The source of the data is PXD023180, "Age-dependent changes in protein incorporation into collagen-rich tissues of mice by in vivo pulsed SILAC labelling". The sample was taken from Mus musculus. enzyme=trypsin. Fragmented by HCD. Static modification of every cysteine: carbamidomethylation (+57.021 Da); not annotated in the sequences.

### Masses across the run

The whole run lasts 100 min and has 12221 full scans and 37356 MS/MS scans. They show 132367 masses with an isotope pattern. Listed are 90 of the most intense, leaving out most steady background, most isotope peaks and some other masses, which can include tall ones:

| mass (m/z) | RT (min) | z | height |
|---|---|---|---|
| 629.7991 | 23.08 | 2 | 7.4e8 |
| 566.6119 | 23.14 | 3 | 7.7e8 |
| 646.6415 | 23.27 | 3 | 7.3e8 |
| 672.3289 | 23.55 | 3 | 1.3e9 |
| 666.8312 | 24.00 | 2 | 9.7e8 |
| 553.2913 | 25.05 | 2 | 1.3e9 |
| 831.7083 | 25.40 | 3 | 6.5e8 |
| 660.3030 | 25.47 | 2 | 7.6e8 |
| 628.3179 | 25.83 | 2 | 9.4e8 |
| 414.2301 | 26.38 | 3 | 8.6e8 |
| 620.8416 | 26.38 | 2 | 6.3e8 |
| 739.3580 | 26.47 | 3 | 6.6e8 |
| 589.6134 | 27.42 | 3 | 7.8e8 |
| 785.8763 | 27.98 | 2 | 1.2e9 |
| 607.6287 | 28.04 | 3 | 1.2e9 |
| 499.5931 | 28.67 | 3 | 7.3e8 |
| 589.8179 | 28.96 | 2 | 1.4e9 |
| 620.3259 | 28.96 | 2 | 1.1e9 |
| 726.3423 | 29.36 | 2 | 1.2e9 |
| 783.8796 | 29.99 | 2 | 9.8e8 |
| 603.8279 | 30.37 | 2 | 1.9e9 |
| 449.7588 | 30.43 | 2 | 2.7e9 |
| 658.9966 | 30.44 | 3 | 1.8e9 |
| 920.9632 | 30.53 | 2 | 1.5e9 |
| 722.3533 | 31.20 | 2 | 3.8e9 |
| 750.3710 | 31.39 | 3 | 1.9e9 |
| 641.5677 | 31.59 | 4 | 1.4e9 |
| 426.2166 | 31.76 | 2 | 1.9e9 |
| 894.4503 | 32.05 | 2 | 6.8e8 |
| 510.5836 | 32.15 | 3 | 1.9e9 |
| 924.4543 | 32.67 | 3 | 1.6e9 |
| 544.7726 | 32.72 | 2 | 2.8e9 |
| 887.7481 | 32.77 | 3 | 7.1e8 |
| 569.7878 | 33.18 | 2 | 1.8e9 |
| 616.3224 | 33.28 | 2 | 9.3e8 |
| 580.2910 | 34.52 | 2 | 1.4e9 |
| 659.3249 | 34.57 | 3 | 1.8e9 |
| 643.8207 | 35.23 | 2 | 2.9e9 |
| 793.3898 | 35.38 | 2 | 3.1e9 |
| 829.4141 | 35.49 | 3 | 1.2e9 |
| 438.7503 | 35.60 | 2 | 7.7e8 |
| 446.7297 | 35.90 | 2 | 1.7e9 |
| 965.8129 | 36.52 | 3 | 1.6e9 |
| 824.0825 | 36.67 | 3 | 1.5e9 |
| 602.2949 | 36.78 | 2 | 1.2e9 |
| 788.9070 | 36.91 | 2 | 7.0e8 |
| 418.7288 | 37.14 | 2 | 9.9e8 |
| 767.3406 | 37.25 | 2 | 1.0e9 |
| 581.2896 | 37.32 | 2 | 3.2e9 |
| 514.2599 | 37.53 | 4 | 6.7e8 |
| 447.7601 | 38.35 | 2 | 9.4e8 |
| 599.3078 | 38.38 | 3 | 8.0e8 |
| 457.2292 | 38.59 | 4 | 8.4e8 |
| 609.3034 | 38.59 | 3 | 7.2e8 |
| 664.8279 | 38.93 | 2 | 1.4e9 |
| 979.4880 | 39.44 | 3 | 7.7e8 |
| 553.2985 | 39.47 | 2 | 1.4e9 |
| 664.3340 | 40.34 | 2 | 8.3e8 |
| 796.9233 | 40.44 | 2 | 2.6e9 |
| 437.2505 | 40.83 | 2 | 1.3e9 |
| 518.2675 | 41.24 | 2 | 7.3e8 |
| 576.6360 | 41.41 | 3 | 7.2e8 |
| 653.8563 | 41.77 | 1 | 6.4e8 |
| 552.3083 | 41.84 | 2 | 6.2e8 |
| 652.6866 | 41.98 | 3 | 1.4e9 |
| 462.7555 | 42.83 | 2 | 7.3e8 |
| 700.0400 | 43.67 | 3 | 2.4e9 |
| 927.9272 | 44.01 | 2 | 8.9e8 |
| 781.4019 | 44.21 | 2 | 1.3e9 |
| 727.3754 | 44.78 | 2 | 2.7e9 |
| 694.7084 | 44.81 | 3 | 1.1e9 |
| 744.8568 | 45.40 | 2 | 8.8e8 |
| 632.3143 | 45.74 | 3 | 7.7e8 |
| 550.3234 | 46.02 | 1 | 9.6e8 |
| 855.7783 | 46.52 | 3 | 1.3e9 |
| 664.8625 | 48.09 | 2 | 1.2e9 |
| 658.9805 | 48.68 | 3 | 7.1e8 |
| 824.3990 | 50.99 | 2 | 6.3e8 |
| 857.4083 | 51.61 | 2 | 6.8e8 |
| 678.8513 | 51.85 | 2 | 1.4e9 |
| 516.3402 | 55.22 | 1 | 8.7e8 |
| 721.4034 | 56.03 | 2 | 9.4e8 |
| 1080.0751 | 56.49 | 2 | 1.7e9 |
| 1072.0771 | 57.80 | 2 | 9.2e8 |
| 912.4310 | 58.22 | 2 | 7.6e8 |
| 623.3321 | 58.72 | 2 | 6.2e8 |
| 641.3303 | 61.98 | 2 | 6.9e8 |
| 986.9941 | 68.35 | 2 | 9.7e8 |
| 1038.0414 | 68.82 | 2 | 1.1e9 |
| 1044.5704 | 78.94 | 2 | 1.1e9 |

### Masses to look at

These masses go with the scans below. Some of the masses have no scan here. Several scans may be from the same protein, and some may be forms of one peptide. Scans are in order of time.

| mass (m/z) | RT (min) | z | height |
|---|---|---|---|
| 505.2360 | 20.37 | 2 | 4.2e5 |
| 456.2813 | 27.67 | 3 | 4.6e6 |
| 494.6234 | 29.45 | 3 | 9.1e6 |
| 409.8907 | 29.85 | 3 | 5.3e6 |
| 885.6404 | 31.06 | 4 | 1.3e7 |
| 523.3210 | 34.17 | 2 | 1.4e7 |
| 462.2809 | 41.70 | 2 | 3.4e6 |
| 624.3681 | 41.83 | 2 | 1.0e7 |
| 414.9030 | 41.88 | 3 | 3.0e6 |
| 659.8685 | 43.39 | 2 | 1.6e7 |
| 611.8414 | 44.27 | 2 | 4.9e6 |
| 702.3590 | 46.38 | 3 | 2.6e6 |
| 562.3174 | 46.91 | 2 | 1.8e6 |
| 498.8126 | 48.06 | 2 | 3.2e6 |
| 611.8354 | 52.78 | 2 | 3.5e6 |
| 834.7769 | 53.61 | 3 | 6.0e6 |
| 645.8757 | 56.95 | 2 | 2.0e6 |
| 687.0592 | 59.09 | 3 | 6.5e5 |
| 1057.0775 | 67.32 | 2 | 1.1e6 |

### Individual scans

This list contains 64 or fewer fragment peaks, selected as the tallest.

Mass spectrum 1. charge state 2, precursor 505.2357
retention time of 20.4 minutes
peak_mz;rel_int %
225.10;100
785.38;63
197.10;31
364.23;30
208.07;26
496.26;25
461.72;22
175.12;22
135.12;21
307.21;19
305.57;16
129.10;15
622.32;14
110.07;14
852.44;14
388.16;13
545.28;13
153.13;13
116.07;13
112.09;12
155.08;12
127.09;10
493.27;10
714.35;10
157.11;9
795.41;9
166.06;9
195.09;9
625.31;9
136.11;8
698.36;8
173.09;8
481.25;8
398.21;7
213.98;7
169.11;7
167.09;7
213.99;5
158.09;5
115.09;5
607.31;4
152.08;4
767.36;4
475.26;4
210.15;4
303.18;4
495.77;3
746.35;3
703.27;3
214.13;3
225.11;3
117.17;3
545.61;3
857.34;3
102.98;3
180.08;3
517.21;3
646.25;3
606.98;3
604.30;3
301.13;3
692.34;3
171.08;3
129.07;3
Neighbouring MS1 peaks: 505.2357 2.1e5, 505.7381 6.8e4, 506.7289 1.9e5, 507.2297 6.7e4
Annotation:
y1	153.13
y2	210.15
y3	307.21
y4	364.23
y5	493.27
y6	622.32
y7	785.38
y8++	461.72
b2	225.10
b3	388.16
b4	517.21
b5	646.25
b6	703.27
b8	857.34
y1-H2O	135.12
y1-NH3	136.11
y5-H2O	475.26
y6-H2O	604.30
y7-H2O	767.36
a2	197.10
int. GP-CO	127.09
int. GP	155.08
int. HY	301.13
imm(H)	110.07
First choice: SHYEEGPGK(+6.02)
ID confidence: very strong, 99%

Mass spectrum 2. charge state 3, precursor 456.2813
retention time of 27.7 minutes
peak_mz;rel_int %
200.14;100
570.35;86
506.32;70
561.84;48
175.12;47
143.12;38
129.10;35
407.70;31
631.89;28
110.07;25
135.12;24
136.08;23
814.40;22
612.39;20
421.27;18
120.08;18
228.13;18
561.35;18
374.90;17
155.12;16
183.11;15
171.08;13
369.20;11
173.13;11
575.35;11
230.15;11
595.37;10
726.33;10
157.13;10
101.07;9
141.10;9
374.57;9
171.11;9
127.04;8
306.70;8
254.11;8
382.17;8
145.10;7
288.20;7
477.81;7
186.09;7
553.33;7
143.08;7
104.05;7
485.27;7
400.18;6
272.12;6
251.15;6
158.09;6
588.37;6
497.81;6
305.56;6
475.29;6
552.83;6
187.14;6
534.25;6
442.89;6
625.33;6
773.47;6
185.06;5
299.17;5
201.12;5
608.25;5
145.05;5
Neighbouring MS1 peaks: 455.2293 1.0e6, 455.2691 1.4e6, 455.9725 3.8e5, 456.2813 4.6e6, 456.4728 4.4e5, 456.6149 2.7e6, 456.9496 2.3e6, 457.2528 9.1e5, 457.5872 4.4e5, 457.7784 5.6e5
Annotation:
y1	175.12
y5	612.39
y5++	306.70
y7++	421.27
y8++	477.81
y9++	506.32
y10++	570.35
b2	228.13
y1-NH3	158.09
y5-NH3	595.37
y9-NH3++	497.81
y10-H2O++	561.35
y10-NH3++	561.84
a2	200.14
int. GI-CO	143.12
int. GI	171.11
int. QG	186.09
int. TK	230.15
int. IQG	299.17
imm(Q)	101.07
First choice: NIQGITKPAIRR
ID confidence: very strong, 99%

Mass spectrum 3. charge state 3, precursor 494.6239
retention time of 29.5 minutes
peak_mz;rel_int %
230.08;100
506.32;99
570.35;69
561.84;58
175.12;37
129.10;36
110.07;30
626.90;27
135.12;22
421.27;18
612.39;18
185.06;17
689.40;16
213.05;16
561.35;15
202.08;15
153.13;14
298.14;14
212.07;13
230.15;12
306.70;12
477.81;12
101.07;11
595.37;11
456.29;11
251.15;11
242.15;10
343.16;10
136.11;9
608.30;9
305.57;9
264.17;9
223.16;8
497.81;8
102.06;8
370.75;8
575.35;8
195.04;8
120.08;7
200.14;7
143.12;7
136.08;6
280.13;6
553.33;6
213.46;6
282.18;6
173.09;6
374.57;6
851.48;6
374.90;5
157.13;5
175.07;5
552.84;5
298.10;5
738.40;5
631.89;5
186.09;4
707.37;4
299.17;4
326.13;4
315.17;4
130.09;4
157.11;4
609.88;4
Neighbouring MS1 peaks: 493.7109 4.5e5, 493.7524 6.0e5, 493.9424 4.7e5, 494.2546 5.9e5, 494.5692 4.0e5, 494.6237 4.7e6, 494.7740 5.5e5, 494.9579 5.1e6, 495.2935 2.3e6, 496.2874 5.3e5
Compared with scan 2, the neutral mass is about 115.03 Da heavier. Recurring here: scan 2's y1, y5, y5++, y7++, y8++, y9++ and y10++. Shifted by that mass: that scan's b2 to 343.16 (b3 here).
Annotation:
y1	175.12
y5	612.39
y5++	306.70
y6++	370.75
y7++	421.27
y8++	477.81
y9++	506.32
y10++	570.35
y11++	626.90
b2	230.08
b3	343.16
y1-H2O	157.11
y5-NH3	595.37
y9-NH3++	497.81
y10-H2O++	561.35
y10-NH3++	561.84
b2-H2O	212.07
b2-NH3	213.05
b3-NH3	326.13
a2	202.08
a3	315.17
int. QG	186.09
int. TK	230.15
int. IQ	242.15
int. IQG	299.17
imm(Q)	101.07
First choice: DNIQGITKPAIRR
ID confidence: very strong, 99%

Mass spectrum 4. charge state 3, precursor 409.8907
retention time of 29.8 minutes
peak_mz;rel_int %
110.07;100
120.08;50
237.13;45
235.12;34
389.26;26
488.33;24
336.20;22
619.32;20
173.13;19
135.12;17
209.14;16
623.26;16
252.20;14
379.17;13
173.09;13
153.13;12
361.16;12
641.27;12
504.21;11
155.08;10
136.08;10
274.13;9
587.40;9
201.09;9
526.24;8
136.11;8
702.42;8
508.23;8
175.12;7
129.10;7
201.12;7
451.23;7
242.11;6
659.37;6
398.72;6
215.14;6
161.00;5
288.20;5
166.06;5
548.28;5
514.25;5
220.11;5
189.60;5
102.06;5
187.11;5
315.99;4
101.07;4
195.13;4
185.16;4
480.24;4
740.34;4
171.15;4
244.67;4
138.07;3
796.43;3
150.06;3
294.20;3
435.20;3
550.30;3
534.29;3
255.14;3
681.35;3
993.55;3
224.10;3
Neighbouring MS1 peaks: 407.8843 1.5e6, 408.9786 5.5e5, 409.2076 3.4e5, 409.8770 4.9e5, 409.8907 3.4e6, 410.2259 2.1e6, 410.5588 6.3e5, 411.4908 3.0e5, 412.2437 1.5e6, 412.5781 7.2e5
Annotation:
y1	153.13
y2	252.20
y3	389.26
y3++	195.13
y4	488.33
y4++	244.67
y5	587.40
y5++	294.20
y6	702.42
y9	993.55
b2	235.12
b4	379.17
b5	526.24
b6	641.27
b7	740.34
y1-H2O	135.12
y1-NH3	136.11
b3-H2O	274.13
b4-H2O	361.16
b5-H2O	508.23
b6-H2O	623.26
int. PG	155.08
int. VH-CO	209.14
int. PGS-H2O	224.10
int. VH	237.13
int. PGS	242.11
int. VVH	336.20
int. DVVH	451.23
int. PGSFD	504.21
imm(H)	110.07
imm(F)	120.08
First choice: HPGSFDVVHVK(+6.02)
ID confidence: very strong, 99%

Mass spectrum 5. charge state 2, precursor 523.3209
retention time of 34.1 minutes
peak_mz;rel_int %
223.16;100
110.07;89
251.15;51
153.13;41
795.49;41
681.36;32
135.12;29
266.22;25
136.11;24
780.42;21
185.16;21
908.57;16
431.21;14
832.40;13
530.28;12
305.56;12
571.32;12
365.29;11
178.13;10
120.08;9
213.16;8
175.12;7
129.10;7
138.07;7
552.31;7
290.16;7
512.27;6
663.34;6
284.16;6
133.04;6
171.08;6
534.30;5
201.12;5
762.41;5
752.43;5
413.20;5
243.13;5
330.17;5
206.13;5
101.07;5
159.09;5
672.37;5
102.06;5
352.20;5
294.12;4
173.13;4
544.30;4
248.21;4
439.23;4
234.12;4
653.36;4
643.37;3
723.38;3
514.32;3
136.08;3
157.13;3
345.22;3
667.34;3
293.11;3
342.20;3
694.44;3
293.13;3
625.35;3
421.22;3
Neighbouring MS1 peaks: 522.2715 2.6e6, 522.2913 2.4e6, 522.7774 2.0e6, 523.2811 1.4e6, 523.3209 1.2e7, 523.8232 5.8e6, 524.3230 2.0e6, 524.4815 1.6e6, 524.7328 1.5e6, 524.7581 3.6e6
Annotation:
y1	153.13
y2	266.22
y3	365.29
y6	694.44
y7	795.49
y8	908.57
b2	251.15
b3	352.20
b4	439.23
b5	552.31
b6	681.36
b7	780.42
y1-H2O	135.12
y1-NH3	136.11
y2-H2O	248.21
b4-H2O	421.22
b5-H2O	534.30
b6-H2O	663.34
b7-H2O	762.41
a2	223.16
a6	653.36
a7	752.43
precursor-H2O++	514.32
int. SL-CO	173.13
int. VI-CO	185.16
int. SL	201.12
int. VI	213.16
int. LE	243.13
int. SLE	330.17
int. LEV	342.20
int. TSLE	431.21
imm(E)	102.06
imm(H)	110.07
First choice: HITSLEVIK(+6.02)
ID confidence: very strong, 99%

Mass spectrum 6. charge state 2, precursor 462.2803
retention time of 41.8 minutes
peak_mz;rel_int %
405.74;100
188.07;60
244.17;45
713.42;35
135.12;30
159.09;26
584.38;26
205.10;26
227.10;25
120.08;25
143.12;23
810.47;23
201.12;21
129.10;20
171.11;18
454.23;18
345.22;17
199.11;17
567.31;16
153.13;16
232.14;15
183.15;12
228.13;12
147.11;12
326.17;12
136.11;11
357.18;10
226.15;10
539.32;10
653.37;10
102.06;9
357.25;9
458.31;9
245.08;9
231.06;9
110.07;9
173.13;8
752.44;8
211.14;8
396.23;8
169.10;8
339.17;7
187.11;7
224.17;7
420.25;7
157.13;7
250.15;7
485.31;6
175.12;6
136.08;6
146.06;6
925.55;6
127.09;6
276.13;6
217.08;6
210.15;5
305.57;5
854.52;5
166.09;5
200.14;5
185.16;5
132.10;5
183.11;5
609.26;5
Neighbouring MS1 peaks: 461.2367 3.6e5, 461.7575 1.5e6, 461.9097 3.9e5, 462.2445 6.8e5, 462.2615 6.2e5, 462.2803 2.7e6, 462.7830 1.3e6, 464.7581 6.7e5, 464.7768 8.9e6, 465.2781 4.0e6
Annotation:
y1	147.11
y2	244.17
y3	357.25
y4	485.31
y5	584.38
y6	713.42
y7	810.47
y7++	405.74
b2	211.14
b5	567.31
y1-H2O	129.10
y2-H2O	226.15
a2	183.15
a5	539.32
int. PEV	326.17
int. EVQ-H2O	339.17
int. EVQ	357.18
int. PEVQ	454.23
imm(E)	102.06
First choice: LPEVQLPK
ID confidence: very strong, 99%

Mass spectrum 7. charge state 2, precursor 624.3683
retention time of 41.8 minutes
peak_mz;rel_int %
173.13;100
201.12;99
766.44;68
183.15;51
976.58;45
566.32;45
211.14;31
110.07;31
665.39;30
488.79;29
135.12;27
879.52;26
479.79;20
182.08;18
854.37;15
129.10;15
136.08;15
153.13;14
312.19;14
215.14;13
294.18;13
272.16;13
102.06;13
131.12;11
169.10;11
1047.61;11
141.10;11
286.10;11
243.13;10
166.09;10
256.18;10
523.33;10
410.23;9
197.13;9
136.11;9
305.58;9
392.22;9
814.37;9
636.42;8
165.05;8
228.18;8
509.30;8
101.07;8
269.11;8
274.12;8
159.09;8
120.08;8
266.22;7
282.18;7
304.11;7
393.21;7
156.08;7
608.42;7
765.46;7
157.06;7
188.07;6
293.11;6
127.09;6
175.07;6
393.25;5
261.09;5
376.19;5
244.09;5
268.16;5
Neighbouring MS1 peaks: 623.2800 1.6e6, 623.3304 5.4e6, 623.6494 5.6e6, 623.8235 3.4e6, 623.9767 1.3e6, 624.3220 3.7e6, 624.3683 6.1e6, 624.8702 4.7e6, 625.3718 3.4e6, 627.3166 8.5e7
Annotation:
y1	153.13
y2	282.18
y3	410.23
y4	509.30
y5	566.32
y6	665.39
y7	766.44
y8	879.52
y9	976.58
y9++	488.79
y10	1047.61
b2	201.12
b3	272.16
y1-H2O	135.12
y1-NH3	136.11
y3-H2O	392.22
y3-NH3	393.21
y9-H2O++	479.79
a2	173.13
int. AP-CO	141.10
int. AP	169.10
int. PL-CO	183.15
int. LT-H2O	197.13
int. PL	211.14
int. LT	215.14
int. PLT-H2O	294.18
int. PLT	312.19
imm(Q)	101.07
imm(E)	102.06
First choice: SLAPLTVGVQEK(+6.02)
ID confidence: very strong, 99%

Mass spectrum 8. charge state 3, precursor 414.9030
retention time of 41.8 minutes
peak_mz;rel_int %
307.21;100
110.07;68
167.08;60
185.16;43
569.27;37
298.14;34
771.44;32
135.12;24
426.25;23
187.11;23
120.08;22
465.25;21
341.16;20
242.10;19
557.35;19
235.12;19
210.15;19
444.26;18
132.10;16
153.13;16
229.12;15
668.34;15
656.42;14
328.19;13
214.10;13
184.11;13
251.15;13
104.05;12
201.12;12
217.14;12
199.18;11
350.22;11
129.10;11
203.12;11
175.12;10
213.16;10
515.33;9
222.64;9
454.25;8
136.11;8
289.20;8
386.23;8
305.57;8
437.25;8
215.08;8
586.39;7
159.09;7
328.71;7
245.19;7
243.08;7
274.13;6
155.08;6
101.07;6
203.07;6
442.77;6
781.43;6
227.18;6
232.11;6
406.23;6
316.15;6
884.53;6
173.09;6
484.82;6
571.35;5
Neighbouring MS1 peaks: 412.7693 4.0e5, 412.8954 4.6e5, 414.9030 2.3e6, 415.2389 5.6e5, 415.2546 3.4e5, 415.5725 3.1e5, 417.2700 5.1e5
Annotation:
y1	153.13
y2	210.15
y3	307.21
y4	444.26
y4++	222.64
y5	557.35
y6	656.42
y6++	328.71
y7	771.44
y7++	386.23
y8	884.53
y8++	442.77
y1-H2O	135.12
y1-NH3	136.11
y3-H2O	289.20
y4-H2O	426.25
b2-H2O	242.10
b2-NH3	243.08
b3-H2O	341.16
b4-H2O	454.25
b5-H2O	569.27
b6-H2O	668.34
b7-H2O	781.43
a1	101.07
a2	232.11
int. PG	155.08
int. VI-CO	185.16
int. ID-CO	201.12
int. VI	213.16
int. ID	229.12
int. HP	235.12
int. LH	251.15
int. VID	328.19
int. VLH	350.22
int. DVLH	465.25
imm(M)	104.05
imm(H)	110.07
First choice: QMVIDVLHPGK(+6.02)
ID confidence: very strong, 99%

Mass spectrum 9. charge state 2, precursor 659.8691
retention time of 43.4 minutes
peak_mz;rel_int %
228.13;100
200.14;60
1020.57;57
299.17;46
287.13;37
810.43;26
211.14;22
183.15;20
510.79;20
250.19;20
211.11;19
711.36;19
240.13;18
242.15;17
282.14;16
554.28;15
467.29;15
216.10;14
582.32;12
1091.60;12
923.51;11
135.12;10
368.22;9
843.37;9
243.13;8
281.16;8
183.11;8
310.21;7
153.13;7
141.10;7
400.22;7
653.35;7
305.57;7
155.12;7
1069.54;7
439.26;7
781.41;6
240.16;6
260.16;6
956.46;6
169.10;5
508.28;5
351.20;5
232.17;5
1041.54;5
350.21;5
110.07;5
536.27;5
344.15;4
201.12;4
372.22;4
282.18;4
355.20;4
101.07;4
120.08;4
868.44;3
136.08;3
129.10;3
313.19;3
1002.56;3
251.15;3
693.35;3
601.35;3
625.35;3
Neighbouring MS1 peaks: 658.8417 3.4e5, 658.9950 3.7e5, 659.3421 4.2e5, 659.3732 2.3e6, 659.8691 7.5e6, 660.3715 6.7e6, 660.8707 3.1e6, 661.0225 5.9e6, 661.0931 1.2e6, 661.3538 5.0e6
Annotation:
y1	153.13
y2	240.16
y3	368.22
y4	467.29
y5	582.32
y6	711.36
y7	810.43
y8	923.51
y9	1020.57
y9++	510.79
y10	1091.60
b2	228.13
b3	299.17
y1-H2O	135.12
y3-H2O	350.21
y3-NH3	351.20
y6-H2O	693.35
y9-H2O	1002.56
b2-NH3	211.11
b3-H2O	281.16
b3-NH3	282.14
a2	200.14
int. AP-CO	141.10
int. AP	169.10
int. PL-CO	183.15
int. PL	211.14
int. QS	216.10
int. LAP	282.18
int. PLV	310.21
int. VED	344.15
int. PLVE	439.26
int. PLVED	554.28
int. PLVEDV	653.35
imm(Q)	101.07
First choice: NLAPLVEDVQSK(+6.02)
ID confidence: very strong, 99%

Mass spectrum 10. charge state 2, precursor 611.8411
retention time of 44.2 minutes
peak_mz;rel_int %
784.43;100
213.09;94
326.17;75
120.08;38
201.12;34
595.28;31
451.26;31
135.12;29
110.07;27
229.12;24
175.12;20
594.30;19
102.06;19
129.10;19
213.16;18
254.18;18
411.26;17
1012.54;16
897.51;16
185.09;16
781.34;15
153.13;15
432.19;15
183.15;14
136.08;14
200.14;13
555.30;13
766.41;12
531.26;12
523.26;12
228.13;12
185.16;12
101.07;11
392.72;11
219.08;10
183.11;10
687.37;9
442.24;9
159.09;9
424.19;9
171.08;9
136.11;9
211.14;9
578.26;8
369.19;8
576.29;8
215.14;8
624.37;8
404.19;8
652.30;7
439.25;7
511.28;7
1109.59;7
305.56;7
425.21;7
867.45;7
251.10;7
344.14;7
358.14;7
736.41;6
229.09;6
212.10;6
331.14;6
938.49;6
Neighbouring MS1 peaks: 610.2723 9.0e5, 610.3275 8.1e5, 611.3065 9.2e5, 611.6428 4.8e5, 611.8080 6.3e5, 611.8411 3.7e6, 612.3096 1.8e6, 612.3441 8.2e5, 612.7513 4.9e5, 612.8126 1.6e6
Annotation:
y1	153.13
y2	254.18
y6	687.37
y7	784.43
y7++	392.72
y8	897.51
y9	1012.54
y10	1109.59
y10++	555.30
b2	211.14
b3	326.17
b4	439.25
y1-H2O	135.12
y1-NH3	136.11
y7-H2O	766.41
a2	183.15
a4	411.26
int. PGNY	432.19
int. PGNYV	531.26
imm(Y)	136.08
First choice: LPDLPGNYVTK(+6.02)
ID confidence: very strong, 99%

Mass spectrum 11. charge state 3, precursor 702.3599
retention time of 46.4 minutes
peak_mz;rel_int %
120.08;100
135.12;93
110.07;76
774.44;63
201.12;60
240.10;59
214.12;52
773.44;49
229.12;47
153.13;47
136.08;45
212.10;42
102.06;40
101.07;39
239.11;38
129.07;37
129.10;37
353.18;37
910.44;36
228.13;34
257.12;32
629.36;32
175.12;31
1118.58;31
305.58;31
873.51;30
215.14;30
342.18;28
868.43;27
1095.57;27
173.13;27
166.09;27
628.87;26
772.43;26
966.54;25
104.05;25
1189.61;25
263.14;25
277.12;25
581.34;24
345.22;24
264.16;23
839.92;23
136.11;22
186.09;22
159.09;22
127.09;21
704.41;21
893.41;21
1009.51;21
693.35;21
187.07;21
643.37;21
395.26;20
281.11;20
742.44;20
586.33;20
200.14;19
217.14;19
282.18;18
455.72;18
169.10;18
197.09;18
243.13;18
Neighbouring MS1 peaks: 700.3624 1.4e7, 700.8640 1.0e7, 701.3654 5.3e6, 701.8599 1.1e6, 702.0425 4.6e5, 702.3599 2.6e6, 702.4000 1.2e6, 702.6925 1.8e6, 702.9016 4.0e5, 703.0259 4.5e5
Annotation:
y1	153.13
y2	282.18
y3	395.26
y5	629.36
y6	742.44
y8	966.54
y9	1095.57
y15++	839.92
y16++	868.43
b2	257.12
y1-H2O	135.12
y1-NH3	136.11
y2-H2O	264.16
b2-H2O	239.11
b2-NH3	240.10
b3-NH3	353.18
b9-H2O	893.41
a1	101.07
imm(E)	102.06
imm(H)	110.07
imm(F)	120.08
First choice: QQLGPNSGEVESHLSFLEK(+6.02)
ID confidence: very strong, 99%

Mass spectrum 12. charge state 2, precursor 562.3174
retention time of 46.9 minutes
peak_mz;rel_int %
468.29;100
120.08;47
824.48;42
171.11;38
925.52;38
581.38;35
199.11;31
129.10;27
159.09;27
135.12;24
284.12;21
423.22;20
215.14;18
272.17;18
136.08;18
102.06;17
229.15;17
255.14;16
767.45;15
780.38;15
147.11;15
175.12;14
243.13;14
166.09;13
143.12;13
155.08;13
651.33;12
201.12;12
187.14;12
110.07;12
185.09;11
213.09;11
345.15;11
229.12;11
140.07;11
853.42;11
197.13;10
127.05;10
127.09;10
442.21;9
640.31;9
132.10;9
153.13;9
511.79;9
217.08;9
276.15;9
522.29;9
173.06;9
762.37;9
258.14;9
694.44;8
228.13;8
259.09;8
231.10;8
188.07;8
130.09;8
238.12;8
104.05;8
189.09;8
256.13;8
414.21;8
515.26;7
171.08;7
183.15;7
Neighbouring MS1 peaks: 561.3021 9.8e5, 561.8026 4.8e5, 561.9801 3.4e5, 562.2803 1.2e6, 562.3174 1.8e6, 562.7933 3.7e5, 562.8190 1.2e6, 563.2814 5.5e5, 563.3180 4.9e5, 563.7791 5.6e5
Annotation:
y1	175.12
y2	272.17
y4	468.29
y5	581.38
y6	767.45
y7	824.48
y8	925.52
y9++	511.79
b2	199.11
y2-NH3	255.14
a2	171.11
int. PTG-H2O	238.12
int. PTG	256.13
int. TGW	345.15
int. PTGW	442.21
imm(W)	159.09
First choice: TPTGWIPVPR
ID confidence: very strong, 99%

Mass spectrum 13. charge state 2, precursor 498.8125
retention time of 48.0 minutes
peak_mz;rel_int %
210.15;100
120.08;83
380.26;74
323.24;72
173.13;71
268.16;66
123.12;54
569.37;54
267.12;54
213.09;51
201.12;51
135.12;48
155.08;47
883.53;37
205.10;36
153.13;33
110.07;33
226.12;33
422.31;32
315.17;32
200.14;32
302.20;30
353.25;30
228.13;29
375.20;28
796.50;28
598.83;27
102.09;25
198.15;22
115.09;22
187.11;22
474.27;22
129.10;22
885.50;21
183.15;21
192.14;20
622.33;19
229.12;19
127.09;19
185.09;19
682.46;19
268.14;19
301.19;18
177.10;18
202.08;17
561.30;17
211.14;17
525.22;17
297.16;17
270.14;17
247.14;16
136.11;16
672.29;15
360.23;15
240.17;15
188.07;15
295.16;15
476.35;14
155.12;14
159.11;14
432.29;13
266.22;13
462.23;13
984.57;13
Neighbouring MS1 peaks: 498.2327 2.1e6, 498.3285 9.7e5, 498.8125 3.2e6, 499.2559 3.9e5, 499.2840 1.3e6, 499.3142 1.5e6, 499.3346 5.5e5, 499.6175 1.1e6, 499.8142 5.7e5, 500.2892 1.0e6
Annotation:
y1	153.13
y2	210.15
y3	323.24
y4	422.31
y5	569.37
y6	682.46
y7	796.50
y8	883.53
b2	201.12
b3	315.17
y1-H2O	135.12
y1-NH3	136.11
y2-H2O	192.14
b3-H2O	297.16
a2	173.13
int. IFV	360.23
int. NIF	375.20
int. SNIF	462.23
int. NIFV	474.27
imm(F)	120.08
First choice: LSNIFVIGK(+6.02)
ID confidence: very strong, 99%

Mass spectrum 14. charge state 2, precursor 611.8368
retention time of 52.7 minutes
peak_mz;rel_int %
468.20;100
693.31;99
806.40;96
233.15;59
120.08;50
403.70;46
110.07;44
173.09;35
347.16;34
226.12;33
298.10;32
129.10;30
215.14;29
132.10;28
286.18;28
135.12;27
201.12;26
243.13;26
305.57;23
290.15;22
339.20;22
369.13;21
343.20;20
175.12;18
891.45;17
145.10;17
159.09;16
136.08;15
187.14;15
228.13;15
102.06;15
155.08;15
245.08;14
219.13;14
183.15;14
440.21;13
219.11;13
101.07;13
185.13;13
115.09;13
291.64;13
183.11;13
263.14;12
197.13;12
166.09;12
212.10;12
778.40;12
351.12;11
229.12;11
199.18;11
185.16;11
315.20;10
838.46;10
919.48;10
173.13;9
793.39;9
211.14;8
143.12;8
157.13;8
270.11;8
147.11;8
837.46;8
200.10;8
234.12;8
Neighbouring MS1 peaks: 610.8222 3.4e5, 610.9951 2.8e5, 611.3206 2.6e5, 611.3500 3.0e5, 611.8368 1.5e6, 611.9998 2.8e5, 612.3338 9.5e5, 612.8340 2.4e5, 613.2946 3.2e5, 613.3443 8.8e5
Annotation:
y1	132.10
y2	233.15
b2	298.10
b3	369.13
b4	468.20
b6	693.31
b6++	347.16
b7	806.40
b7++	403.70
b8	919.48
y2-H2O	215.14
y3-H2O	286.18
b3-H2O	351.12
a4	440.21
a7	778.40
int. AT-CO	145.10
int. AT-H2O	155.08
int. IA-CO	157.13
int. AT	173.09
int. IA	185.13
int. VP	197.13
int. PQ	226.12
int. PQL	339.20
imm(Q)	101.07
imm(H)	110.07
First choice: HCAVPQLIATL
ID confidence: very strong, 99%

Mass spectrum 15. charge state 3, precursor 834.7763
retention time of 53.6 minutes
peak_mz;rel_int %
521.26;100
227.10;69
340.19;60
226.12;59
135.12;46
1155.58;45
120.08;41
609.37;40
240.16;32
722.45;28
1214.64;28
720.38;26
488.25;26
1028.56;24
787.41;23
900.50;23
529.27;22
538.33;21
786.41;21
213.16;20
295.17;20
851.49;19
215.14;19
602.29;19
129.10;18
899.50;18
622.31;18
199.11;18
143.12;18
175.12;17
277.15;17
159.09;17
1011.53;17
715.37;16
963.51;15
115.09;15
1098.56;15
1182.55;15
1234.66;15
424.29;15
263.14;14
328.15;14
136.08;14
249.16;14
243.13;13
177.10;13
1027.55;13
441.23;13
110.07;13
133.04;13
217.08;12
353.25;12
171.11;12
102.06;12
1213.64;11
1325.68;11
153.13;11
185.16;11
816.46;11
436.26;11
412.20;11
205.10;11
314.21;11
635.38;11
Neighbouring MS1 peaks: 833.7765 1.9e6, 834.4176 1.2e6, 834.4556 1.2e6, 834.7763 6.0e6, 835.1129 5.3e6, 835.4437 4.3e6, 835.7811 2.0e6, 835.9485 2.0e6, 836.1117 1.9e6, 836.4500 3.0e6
Annotation:
y1	153.13
y2	240.16
y3	353.25
y4	424.29
y5	538.33
y6	609.37
y7	722.45
y8	851.49
y9	1011.53
y10	1098.56
y11	1155.58
y13	1325.68
b9	963.51
b12	1234.66
y1-H2O	135.12
b8-H2O	816.46
imm(E)	102.06
imm(C(cam))	133.04
First choice: IK(+6.02)EEGTGIELTGIGSCEIANALSK(+6.02)
ID confidence: very strong, 99%

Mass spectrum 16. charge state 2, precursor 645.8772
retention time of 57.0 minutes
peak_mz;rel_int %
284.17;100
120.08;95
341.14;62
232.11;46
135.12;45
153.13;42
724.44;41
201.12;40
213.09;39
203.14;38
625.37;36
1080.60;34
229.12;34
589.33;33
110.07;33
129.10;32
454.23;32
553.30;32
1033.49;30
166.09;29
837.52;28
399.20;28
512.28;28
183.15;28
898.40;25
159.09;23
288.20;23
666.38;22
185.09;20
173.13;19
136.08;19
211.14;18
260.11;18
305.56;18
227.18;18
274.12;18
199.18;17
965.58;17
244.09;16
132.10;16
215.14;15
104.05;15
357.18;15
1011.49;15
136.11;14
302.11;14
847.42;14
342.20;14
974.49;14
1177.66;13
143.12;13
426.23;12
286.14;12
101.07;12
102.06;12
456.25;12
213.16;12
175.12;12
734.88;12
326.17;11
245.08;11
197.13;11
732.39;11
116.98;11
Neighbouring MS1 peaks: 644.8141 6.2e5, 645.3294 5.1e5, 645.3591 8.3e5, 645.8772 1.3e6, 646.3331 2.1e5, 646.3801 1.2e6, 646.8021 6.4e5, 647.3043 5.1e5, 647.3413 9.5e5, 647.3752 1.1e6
Annotation:
y1	153.13
y2	284.17
y3	399.20
y4	512.28
y5	625.37
y6	724.44
y7	837.52
y8	965.58
y9	1080.60
y10	1177.66
y10++	589.33
b2	211.14
b3	326.17
b4	454.23
b6	666.38
y1-H2O	135.12
y1-NH3	136.11
a2	183.15
a4	426.23
int. PDQ	341.14
int. ILD	342.20
int. DQL	357.18
int. DQLV	456.25
int. PDQLV	553.30
imm(Q)	101.07
imm(M)	104.05
First choice: IPDQLVILDMK(+6.02)
ID confidence: very strong, 99%

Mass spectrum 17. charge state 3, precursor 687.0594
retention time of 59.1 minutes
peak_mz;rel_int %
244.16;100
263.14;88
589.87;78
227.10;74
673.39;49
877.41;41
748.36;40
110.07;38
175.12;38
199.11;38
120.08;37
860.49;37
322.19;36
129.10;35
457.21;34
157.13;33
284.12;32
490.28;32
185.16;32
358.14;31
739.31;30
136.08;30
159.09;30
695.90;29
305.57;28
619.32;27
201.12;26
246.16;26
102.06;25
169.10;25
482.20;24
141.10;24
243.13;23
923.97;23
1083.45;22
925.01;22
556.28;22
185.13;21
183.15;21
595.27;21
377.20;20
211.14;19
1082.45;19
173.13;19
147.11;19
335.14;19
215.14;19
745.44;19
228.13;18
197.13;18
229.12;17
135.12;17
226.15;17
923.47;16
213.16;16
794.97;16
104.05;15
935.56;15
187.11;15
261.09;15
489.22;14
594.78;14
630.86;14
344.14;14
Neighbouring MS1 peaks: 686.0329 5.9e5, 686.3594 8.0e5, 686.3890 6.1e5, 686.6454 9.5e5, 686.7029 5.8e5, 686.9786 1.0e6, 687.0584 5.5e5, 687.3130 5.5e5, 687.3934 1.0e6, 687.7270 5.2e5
Compared with scan 6, the neutral mass is about 1135.61 Da heavier. Recurring here: scan 6's b2, y1 and y2.
Annotation:
y1	147.11
y2	244.16
y10++	589.87
y12++	695.90
y13++	745.44
y14++	794.97
y15++	860.49
y16++	925.01
b2	211.14
y1-H2O	129.10
y2-H2O	226.15
a2	183.15
int. PEM	358.14
int. PEMV	457.21
int. PEMVV	556.28
imm(E)	102.06
imm(M)	104.05
First choice: IPEMVVPDVRLPEVQLPK
ID confidence: strong, 90%

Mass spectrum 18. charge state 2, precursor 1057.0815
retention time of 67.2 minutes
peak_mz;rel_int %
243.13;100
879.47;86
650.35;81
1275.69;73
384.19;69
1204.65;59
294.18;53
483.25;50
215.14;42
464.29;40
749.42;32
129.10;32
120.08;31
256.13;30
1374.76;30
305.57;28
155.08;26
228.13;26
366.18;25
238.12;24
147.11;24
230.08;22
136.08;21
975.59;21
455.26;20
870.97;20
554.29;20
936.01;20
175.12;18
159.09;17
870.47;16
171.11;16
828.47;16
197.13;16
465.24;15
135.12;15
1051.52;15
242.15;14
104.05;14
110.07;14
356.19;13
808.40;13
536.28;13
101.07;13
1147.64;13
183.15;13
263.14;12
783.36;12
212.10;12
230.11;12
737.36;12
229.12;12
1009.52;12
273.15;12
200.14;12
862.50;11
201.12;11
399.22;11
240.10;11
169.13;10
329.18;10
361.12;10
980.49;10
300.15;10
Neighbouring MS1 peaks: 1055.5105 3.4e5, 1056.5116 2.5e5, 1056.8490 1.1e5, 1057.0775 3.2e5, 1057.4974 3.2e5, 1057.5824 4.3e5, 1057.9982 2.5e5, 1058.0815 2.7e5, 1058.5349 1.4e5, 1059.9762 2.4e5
Annotation:
y1	147.11
y2	294.18
y4	464.29
y6	650.35
y7	749.42
y8	862.50
y9	975.59
y11	1147.64
y12	1204.65
y13	1275.69
y14	1374.76
y18++	879.47
y19++	936.01
b2	243.13
y1-H2O	129.10
y18-H2O++	870.47
a2	215.14
int. PG	155.08
int. VA	171.11
int. QV-CO	200.14
int. DL-CO	201.12
int. TQ-H2O	212.10
int. QV	228.13
int. DL	229.12
int. GGD	230.08
int. TQ	230.11
int. PGT-H2O	238.12
int. PGT	256.13
int. EGI	300.15
int. TQV	329.18
int. QVAG	356.19
int. PGTQ	384.19
int. GDLL	399.22
int. PGTQV	483.25
int. PGTQVA	554.29
imm(Q)	101.07
imm(F)	120.08
y18-H2O++ iso1	870.97
First choice: LELPGTQVAGGDLLVGEGIFK
ID confidence: very strong, 99%

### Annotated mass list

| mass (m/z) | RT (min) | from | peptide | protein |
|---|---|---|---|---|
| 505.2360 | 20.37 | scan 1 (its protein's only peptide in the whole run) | SHYEEGPGK(+6.02) | Cox7c (rests on one peptide) |
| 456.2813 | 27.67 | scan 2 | NIQGITKPAIRR | H4c1 |
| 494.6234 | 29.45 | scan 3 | DNIQGITKPAIRR | H4c1 |
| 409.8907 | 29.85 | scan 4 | HPGSFDVVHVK(+6.02) | Rps4x |
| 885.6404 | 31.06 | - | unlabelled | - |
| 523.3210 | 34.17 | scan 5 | HITSLEVIK(+6.02) | Pf4 |
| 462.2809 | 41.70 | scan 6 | LPEVQLPK | Prx |
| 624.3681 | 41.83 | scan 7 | SLAPLTVGVQEK(+6.02) | Apoa4 |
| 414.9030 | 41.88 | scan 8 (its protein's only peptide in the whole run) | QMVIDVLHPGK(+6.02) | Rps24 (rests on one peptide) |
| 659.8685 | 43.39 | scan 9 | NLAPLVEDVQSK(+6.02) | Apoa4 |
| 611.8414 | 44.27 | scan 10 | LPDLPGNYVTK(+6.02) | Pzp |
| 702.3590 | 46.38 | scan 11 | QQLGPNSGEVESHLSFLEK(+6.02) | Apoa4 |
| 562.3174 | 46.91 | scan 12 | TPTGWIPVPR | Cfh |
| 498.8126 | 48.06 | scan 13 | LSNIFVIGK(+6.02) | Rps4x |
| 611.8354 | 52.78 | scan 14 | HCAVPQLIATL | Pf4 |
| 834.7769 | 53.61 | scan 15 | IK(+6.02)EEGTGIELTGIGSCEIANALSK(+6.02) | Pzp |
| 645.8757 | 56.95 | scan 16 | IPDQLVILDMK(+6.02) | Tmed10 |
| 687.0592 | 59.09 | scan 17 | IPEMVVPDVRLPEVQLPK | Prx |
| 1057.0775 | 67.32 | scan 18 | LELPGTQVAGGDLLVGEGIFK | Prx |

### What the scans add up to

- Scans 2 and 3: 2 peptides of Histone H4 (H4c1, P62806). These scans cover residues 25-37 of its 103 residues.
- Scans 4 and 13: 2 peptides of Small ribosomal subunit protein eS4 (Rps4x, P62702). These scans cover residues 201-211 and 222-230 of its 263 residues.
- Scans 5 and 14: 2 peptides of Platelet factor 4 (Pf4, Q9Z126). These scans cover residues 58-66 and 70-80 of its 105 residues.
- Scans 6, 17 and 18: 3 peptides of Periaxin (Prx, O55103). These scans cover residues 466-473, 482-499 and 1128-1148 of its 1391 residues.
- Scans 7, 9 and 11: 3 peptides of Apolipoprotein A-IV (Apoa4, P06728). These scans cover residues 222-233, 266-277 and 327-345 of its 395 residues.
- Scans 10 and 15: 2 peptides of Pregnancy zone protein (Pzp, Q61838). These scans cover residues 325-348 and 1323-1333 of its 1495 residues.